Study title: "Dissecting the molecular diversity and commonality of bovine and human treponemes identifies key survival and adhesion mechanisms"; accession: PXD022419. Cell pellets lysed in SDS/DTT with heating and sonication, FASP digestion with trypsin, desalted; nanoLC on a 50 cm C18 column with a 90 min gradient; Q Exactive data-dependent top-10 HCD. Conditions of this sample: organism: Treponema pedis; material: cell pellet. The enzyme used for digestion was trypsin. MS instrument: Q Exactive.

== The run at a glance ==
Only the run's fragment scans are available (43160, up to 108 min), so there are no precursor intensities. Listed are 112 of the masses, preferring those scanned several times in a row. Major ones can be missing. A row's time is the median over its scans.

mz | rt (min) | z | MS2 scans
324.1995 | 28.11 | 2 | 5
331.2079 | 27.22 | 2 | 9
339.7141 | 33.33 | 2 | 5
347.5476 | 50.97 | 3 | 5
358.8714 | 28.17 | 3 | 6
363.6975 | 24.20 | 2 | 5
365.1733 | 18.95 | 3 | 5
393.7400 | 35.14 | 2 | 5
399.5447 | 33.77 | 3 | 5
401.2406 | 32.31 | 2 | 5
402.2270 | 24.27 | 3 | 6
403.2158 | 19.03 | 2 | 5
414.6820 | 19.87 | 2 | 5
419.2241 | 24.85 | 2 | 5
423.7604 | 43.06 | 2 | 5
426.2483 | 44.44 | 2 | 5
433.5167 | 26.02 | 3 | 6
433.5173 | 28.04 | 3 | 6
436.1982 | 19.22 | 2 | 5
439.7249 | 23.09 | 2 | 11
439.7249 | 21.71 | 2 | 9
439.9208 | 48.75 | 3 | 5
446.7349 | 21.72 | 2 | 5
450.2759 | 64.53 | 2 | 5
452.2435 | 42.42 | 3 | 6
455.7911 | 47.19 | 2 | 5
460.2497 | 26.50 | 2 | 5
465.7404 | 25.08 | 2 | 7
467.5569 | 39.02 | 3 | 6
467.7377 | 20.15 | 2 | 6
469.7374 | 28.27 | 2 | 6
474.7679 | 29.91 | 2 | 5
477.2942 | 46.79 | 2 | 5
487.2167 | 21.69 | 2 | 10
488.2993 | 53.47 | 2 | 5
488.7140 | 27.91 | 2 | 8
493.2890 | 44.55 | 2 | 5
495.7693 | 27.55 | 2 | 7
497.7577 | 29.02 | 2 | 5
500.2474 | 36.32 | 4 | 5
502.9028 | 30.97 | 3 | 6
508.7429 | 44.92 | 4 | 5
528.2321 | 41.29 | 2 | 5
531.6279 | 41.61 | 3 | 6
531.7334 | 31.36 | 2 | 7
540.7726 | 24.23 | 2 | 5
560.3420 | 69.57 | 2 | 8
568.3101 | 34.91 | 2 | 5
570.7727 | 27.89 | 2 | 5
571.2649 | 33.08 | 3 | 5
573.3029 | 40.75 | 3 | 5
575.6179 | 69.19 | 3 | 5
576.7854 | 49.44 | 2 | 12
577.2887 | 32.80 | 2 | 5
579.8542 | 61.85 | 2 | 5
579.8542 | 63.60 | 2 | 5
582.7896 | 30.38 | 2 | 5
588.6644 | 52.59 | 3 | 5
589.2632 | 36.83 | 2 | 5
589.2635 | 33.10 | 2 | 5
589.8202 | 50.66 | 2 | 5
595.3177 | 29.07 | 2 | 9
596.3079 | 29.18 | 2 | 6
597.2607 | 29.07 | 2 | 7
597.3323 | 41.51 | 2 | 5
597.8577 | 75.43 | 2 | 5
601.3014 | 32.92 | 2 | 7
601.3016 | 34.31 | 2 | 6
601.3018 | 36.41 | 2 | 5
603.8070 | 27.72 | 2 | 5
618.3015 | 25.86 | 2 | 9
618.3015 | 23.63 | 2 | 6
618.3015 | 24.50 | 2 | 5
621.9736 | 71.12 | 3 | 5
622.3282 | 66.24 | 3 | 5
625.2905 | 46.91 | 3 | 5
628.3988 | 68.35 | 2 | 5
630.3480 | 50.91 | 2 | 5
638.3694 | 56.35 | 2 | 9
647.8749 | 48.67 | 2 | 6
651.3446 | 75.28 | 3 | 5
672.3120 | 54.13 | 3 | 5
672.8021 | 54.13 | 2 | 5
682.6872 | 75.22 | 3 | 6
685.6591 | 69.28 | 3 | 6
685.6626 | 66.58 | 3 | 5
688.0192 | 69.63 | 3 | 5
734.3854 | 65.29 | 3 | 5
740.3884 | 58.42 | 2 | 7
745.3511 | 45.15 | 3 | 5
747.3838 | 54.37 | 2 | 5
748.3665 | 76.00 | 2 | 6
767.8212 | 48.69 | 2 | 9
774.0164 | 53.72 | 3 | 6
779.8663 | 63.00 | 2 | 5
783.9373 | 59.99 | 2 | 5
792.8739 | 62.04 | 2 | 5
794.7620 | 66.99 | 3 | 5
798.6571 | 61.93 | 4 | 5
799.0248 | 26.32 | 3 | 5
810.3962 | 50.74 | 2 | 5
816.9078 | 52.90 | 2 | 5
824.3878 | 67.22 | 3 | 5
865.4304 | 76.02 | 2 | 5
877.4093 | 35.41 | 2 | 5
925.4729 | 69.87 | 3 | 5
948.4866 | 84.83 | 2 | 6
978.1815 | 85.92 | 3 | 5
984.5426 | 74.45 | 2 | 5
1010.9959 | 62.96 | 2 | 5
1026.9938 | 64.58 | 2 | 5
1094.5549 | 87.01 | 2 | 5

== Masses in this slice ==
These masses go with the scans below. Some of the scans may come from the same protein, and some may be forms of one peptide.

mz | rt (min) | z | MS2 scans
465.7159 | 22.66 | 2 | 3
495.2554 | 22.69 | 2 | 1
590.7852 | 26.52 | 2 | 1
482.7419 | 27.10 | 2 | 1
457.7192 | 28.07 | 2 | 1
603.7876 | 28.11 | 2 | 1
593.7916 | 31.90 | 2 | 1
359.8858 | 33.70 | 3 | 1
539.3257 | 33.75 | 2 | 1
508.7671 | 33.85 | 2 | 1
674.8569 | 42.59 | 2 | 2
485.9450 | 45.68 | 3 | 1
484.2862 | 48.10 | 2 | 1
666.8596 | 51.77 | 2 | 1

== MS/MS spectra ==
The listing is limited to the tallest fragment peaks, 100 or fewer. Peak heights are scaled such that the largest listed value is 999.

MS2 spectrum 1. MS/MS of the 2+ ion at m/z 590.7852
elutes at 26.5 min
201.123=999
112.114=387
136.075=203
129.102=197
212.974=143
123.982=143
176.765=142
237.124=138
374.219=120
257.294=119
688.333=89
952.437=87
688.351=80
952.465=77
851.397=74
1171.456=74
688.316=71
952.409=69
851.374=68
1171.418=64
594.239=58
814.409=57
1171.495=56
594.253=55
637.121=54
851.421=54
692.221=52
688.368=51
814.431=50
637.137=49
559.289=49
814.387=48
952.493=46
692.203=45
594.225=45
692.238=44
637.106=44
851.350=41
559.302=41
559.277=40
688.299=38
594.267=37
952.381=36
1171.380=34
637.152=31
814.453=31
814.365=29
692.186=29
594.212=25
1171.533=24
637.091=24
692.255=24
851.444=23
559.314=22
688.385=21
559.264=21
Sequence: DITYENAQAR - confident
Fragment annotation: y3 374.219, y5 559.289, y6 688.333, y7 851.397, y8 952.437, a2 201.123, Y immonium 136.075

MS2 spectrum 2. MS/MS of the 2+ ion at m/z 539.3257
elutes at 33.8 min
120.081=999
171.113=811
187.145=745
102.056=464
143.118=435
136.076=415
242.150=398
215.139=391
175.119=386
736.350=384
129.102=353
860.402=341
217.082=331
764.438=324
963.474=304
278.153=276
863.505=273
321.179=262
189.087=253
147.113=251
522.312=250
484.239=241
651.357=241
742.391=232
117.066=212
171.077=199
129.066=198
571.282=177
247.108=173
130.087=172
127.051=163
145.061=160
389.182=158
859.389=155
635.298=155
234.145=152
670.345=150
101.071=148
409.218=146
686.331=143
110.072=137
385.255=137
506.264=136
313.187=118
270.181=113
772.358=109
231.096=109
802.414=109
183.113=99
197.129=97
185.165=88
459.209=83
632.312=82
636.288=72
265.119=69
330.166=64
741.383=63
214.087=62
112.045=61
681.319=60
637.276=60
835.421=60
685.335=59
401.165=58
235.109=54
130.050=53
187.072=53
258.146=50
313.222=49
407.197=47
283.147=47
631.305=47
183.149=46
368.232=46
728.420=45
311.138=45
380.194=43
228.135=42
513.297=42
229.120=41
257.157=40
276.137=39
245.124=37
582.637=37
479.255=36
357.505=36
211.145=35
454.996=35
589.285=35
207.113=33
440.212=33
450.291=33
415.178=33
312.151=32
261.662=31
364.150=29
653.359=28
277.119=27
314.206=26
Sequence: TLVIEHPIR - confident
Fragment annotation: y1 175.119, y3 385.255, y4 522.312, y4++ 261.662, y5 651.357, y6 764.438, y7 863.505, b2 215.139, b3 314.206, y3-NH3 368.232, b2-H2O 197.129, a2 187.145, E immonium 102.056, H immonium 110.072

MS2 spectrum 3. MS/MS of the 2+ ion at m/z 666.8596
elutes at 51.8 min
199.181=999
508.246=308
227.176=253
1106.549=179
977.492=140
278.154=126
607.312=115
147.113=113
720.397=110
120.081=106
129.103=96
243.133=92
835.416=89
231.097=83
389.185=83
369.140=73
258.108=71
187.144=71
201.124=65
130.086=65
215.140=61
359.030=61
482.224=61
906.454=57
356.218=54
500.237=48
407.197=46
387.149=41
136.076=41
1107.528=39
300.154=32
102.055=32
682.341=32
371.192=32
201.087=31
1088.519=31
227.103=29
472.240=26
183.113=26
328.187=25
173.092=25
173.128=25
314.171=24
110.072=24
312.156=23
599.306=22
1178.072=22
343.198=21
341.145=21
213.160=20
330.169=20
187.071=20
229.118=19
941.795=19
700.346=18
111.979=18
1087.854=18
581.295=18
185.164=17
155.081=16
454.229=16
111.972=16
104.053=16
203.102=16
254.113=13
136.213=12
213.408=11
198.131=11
Sequence: IIEAADLVTEMK - confident
Fragment annotation: y1 147.113, y2 278.154, y3 407.197, y4 508.246, y5 607.312, y6 720.397, y7 835.416, y8 906.454, y9 977.492, y10 1106.549, b2 227.176, b3 356.218, y1-H2O 129.103, y1-NH3 130.086, y3-H2O 389.185, y10-H2O 1088.519, a2 199.181, internal EA-CO 173.092, internal VT-CO 173.128, internal VT-H2O 183.113, internal LV-CO 185.164, internal AD 187.071, internal EA 201.087, internal VT 201.124, internal TE-CO 203.102, internal LV 213.160, internal IE-CO 215.140, internal DL 229.118, internal TE 231.097, internal IE 243.133, internal AAD 258.108, internal ADL 300.154, internal VTE-H2O 312.156, internal IEA 314.171, internal DLV 328.187, internal VTE 330.169, internal AADL 371.192, internal EAAD 387.149, E immonium 102.055, M immonium 104.053

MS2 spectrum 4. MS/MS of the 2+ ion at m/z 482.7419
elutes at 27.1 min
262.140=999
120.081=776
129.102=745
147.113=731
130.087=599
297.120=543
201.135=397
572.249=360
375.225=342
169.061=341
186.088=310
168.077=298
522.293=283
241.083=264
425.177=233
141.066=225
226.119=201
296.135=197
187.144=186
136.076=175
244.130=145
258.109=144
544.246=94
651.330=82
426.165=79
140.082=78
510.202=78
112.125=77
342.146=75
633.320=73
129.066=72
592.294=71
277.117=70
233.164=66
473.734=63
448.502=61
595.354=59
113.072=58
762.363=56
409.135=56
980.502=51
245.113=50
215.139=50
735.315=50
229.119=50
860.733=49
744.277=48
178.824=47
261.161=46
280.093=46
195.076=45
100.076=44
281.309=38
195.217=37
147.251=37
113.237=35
Sequence: QGQEFLDK - confident
Fragment annotation: y1 147.113, y2 262.140, y3 375.225, y4 522.293, y5 651.330, b2 186.088, y1-H2O 129.102, y1-NH3 130.087, y2-H2O 244.130, y2-NH3 245.113, y5-H2O 633.320, y6-NH3 762.363, b2-H2O 168.077, b2-NH3 169.061, b3-H2O 296.135, b3-NH3 297.120, b4-H2O 425.177, b4-NH3 426.165, b5-H2O 572.249, prec-H2O++ 473.734, internal LD 229.119, internal FL-CO 233.164, internal QE 258.109, internal FL 261.161, internal EF 277.117, F immonium 120.081

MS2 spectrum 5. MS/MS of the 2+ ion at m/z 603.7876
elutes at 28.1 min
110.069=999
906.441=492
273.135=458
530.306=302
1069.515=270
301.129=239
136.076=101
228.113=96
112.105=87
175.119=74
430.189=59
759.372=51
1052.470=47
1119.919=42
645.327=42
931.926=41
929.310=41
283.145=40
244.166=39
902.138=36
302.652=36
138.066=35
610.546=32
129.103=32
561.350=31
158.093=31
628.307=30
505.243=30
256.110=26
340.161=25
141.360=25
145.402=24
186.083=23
Sequence: HYFNDGVQAR - confident
Fragment annotation: y1 175.119, y5 530.306, y6 645.327, y7 759.372, y8 906.441, y9 1069.515, b2 301.129, y1-NH3 158.093, y6-NH3 628.307, y9-NH3 1052.470, b3-H2O 430.189, a2 273.135, H immonium 110.069, Y immonium 136.076

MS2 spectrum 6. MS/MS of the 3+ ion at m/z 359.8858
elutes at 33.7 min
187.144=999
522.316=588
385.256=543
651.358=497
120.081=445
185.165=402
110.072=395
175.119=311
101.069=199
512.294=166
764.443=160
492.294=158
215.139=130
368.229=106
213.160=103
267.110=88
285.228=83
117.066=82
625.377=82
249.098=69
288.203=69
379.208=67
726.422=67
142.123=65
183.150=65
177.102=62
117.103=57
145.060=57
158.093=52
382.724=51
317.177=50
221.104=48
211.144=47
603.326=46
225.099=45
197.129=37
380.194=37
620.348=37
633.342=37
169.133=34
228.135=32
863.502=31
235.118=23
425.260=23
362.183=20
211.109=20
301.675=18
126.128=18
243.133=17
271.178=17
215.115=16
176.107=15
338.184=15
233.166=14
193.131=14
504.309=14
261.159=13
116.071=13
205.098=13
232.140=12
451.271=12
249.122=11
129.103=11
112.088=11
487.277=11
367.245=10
Same neutral mass as scan 2, at another charge and at about the same time. The peaks in common include scan 2's b2, y1, y3, y4, y5 and y6.
Sequence: TLVIEHPIR - confident
Fragment annotation: y1 175.119, y2 288.203, y3 385.256, y3++ 193.131, y4 522.316, y5 651.358, y6 764.443, y6++ 382.724, b2 215.139, y1-NH3 158.093, y2-NH3 271.178, y3-H2O 367.245, y3-NH3 368.229, y4-H2O 504.309, y5-H2O 633.342, y5-H2O++ 317.177, b2-H2O 197.129, a2 187.144, internal PI-CO 183.150, internal LV-CO 185.165, internal PI 211.144, internal LV 213.160, internal HP 235.118, internal IE 243.133, internal EH-H2O 249.098, internal EH 267.110, internal IEH-H2O 362.183, internal IEH 380.194, H immonium 110.072, R-NH3 immonium 112.088
Looks chimeric with: SGGFTISHLR [z=3] - b2 145.060, y3 425.260, y4 512.294, y5 625.377, y6 726.422

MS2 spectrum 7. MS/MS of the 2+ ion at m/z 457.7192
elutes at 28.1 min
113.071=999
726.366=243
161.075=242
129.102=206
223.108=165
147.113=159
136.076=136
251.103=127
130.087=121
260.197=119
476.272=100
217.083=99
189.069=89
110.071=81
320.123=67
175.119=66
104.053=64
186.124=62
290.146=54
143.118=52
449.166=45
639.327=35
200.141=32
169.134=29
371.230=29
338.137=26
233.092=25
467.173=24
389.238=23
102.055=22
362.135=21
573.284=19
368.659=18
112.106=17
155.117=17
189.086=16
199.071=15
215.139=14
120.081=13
Sequence: GMSYSELK - confident
Fragment annotation: y1 147.113, y2 260.197, y3 389.238, y4 476.272, y6 726.366, b2 189.069, y1-H2O 129.102, y1-NH3 130.087, y3-H2O 371.230, a2 161.075, internal SYS-H2O 320.123, internal SYS 338.137, internal SYSE 467.173, E immonium 102.055, M immonium 104.053, Y immonium 136.076

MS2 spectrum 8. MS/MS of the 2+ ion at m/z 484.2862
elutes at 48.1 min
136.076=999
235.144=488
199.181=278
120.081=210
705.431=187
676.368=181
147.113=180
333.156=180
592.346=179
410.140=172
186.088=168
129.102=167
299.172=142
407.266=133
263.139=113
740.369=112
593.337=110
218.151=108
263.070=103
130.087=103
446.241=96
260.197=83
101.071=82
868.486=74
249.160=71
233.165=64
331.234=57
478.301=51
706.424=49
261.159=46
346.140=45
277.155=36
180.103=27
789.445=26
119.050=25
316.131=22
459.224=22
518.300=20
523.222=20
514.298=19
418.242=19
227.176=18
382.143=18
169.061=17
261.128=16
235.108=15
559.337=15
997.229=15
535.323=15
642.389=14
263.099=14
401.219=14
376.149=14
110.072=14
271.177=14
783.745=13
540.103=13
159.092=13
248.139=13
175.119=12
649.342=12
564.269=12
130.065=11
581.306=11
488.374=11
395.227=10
Sequence: VYIGQFLK - confident
Fragment annotation: y1 147.113, y2 260.197, y3 407.266, y4 535.323, y5 592.346, y6 705.431, y7 868.486, b2 263.139, y1-H2O 129.102, y1-NH3 130.087, y4-NH3 518.300, a2 235.144, internal GQ 186.088, internal FL-CO 233.165, internal YI-CO 249.160, internal FL 261.159, internal YI 277.155, internal IGQ 299.172, internal GQF 333.156, internal IGQF 446.241, Q immonium 101.071, F immonium 120.081, Y immonium 136.076

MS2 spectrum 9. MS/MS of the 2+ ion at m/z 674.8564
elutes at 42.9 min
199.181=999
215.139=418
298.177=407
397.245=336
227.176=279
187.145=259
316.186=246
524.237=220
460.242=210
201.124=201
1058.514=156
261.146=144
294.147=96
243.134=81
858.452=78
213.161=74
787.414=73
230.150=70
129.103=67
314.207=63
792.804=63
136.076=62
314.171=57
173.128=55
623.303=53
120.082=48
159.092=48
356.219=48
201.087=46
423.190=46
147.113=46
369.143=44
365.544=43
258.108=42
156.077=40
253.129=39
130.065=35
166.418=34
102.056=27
Relative to scan 3, the neutral mass is about 15.99 Da heavier. Shared peaks include scan 3's b2, b3 and y1. Shifted by that mass: scan 3's y2 to 294.147, y3 to 423.190, y4 to 524.237, y5 to 623.303.
Sequence: IIEAADLVTEM(ox)K - confident
Fragment annotation: y1 147.113, y2 294.147, y3 423.190, y4 524.237, y5 623.303, b2 227.176, b3 356.219, y1-H2O 129.103, y2-CH4SO 230.150, y4-CH4SO 460.242, y7-CH4SO 787.414, y8-CH4SO 858.452, a2 199.181, internal AAD 258.108, internal IEA 314.171, internal LVT 314.207, E immonium 102.056

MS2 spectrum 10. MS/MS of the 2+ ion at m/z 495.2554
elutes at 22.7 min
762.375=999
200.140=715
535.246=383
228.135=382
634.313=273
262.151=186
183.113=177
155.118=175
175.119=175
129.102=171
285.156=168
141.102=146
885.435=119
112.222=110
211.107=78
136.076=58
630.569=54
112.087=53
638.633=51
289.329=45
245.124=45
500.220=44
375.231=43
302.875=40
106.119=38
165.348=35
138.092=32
Sequence: NLGAVGSESR - confident
Fragment annotation: y1 175.119, y2 262.151, y5 535.246, y6 634.313, y8 762.375, b2 228.135, b3 285.156, y2-NH3 245.124, b2-NH3 211.107, a2 200.140, R-NH3 immonium 112.087

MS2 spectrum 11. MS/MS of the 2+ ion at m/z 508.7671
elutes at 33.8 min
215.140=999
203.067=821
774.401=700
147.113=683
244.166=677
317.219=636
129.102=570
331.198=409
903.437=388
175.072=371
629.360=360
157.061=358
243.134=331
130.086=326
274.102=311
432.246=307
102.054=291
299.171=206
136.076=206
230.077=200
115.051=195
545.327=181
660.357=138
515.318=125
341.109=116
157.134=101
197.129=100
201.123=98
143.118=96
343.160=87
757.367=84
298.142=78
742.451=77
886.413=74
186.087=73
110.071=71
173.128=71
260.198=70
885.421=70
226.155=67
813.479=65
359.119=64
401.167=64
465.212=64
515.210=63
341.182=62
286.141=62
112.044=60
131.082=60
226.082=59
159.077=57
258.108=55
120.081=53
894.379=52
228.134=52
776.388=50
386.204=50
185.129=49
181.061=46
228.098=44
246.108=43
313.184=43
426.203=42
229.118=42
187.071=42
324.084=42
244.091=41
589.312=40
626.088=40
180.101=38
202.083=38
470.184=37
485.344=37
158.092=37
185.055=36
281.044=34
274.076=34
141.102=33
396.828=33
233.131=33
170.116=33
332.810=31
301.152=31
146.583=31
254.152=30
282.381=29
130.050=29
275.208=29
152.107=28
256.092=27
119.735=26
Sequence: LENDLDGLK - confident
Fragment annotation: y1 147.113, y2 260.198, y3 317.219, y4 432.246, y5 545.327, y6 660.357, y7 774.401, y8 903.437, b2 243.134, y1-H2O 129.102, y1-NH3 130.086, y7-NH3 757.367, y8-NH3 886.413, a2 215.140, internal LDG 286.141, internal END-H2O 341.109, internal NDL 343.160, internal END 359.119, internal DLDG 401.167, E immonium 102.054

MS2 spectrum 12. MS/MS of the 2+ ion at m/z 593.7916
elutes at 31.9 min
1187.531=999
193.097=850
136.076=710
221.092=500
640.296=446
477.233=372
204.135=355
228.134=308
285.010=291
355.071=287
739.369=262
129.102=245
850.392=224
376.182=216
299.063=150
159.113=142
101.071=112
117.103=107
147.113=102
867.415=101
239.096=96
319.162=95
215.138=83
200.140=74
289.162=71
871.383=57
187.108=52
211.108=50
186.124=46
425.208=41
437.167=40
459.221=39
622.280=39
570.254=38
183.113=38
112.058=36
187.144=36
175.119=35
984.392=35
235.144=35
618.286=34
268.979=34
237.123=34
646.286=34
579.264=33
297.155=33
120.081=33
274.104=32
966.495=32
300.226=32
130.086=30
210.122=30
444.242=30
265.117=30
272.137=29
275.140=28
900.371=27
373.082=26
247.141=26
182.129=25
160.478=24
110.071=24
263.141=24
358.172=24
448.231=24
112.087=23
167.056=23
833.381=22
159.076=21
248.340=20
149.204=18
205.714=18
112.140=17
Sequence: GYVQVYTGDGK - confident
Fragment annotation: y1 147.113, y2 204.135, y3 319.162, y4 376.182, y5 477.233, y6 640.296, y7 739.369, y8 867.415, y9 966.495, b2 221.092, y1-H2O 129.102, y1-NH3 130.086, y2-H2O 186.124, y2-NH3 187.108, y4-H2O 358.172, y5-H2O 459.221, y6-H2O 622.280, y8-NH3 850.392, y8-H2O++ 425.208, a2 193.097, internal TG 159.076, internal VQ-CO 200.140, internal VQ 228.134, internal YV-CO 235.144, internal YT-CO 237.123, internal YV 263.141, internal YT 265.117, internal TGD 274.104, internal YTGD 437.167, Q immonium 101.071, Y immonium 136.076

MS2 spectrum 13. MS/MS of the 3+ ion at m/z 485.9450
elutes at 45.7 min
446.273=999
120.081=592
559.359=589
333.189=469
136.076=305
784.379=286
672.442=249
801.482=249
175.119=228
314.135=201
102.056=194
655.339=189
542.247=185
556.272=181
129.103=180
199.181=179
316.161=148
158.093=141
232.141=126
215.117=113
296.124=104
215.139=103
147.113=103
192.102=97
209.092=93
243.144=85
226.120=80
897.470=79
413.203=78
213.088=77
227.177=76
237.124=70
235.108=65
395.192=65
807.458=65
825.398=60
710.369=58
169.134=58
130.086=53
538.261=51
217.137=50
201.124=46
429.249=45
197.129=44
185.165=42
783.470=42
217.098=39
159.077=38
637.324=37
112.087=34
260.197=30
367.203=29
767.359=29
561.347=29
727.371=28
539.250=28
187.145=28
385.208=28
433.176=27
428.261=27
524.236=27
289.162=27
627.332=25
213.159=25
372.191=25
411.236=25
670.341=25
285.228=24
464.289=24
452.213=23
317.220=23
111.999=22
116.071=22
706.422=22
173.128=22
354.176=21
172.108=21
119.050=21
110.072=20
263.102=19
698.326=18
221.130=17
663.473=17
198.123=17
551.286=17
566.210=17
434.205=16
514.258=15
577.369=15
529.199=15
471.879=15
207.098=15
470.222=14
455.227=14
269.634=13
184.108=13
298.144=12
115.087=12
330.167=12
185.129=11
Sequence: NKPDTVELILTGR - confident
Fragment annotation: y1 175.119, y2 232.141, y3 333.189, y4 446.273, y5 559.359, y6 672.442, y7 801.482, b2 243.144, b4 455.227, b5 556.272, b6 655.339, b7 784.379, b8 897.470, y1-NH3 158.093, y2-NH3 215.117, y3-NH3 316.161, y4-H2O 428.261, y4-NH3 429.249, y7-H2O 783.470, b2-NH3 226.120, b5-H2O 538.261, b5-NH3 539.250, b5-H2O++ 269.634, b6-H2O 637.324, b7-NH3 767.359, internal TG 159.077, internal TV-CO 173.128, internal LT-CO 187.145, internal LT-H2O 197.129, internal LI-CO 199.181, internal TV 201.124, internal PD 213.088, internal LT 215.139, internal LI 227.177, internal PDT-H2O 296.124, internal PDT 314.135, internal TVE 330.167, internal PDTV 413.203, internal PDTVE 542.247, E immonium 102.056, R-NH3 immonium 112.087
Looks chimeric with: YTELFGIK [z=2] - y1 147.113, y2 260.197, y3 317.220, y4 464.289, y5 577.369, y7 807.458

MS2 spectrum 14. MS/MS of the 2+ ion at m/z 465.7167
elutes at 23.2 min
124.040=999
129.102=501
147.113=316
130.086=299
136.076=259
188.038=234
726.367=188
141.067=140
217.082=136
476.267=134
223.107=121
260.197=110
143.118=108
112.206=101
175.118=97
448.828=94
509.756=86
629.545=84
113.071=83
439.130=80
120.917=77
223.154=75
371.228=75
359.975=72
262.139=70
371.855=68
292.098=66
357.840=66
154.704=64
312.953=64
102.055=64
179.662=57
Against scan 7, this peptide measures about 16.00 Da heavier. Shared peaks include scan 7's y1, y2, y4 and y6.
Sequence: GM(ox)SYSELK - confident
Fragment annotation: y1 147.113, y2 260.197, y4 476.267, y6 726.367, b3 292.098, y1-H2O 129.102, y1-NH3 130.086, y3-H2O 371.228, b2-CH4SO 141.067, E immonium 102.055, Y immonium 136.076

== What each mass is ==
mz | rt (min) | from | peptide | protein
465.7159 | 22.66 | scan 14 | GM(ox)SYSELK | cobO
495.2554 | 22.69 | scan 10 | NLGAVGSESR | DUF4139 domain-containing protein (S6A7Q9)
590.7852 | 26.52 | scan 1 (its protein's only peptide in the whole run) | DITYENAQAR | nadE (rests on one peptide)
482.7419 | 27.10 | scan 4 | QGQEFLDK | DUF4139 domain-containing protein (S6A7Q9)
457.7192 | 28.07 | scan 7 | GMSYSELK | cobO
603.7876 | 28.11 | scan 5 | HYFNDGVQAR | cobO
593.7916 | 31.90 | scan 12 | GYVQVYTGDGK | cobO
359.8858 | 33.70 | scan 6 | TLVIEHPIR | DUF4139 domain-containing protein (S6A7Q9)
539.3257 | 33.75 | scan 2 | TLVIEHPIR | DUF4139 domain-containing protein (S6A7Q9)
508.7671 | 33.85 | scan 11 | LENDLDGLK | DUF4139 domain-containing protein (S6A7Q9)
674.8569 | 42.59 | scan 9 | IIEAADLVTEM(ox)K | cobO
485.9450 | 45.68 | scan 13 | NKPDTVELILTGR | cobO
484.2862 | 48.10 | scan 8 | VYIGQFLK | cobO
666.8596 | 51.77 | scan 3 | IIEAADLVTEMK | cobO

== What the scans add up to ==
- Scans 2, 4, 6, 10 and 11: 4 peptides of DUF4139 domain-containing protein (TPE_0016, S6A7Q9, Treponema pedis). These scans cover residues 500-508, 617-634 and 638-646 of its 672 residues.
- Scans 3, 5, 7, 8, 9, 12, 13 and 14: 6 peptides of corrinoid adenosyltransferase (cobO, S5ZLS1, Treponema pedis). These scans cover residues 4-14, 34-49, 124-136, 142-153 and 157-166 of its 171 residues.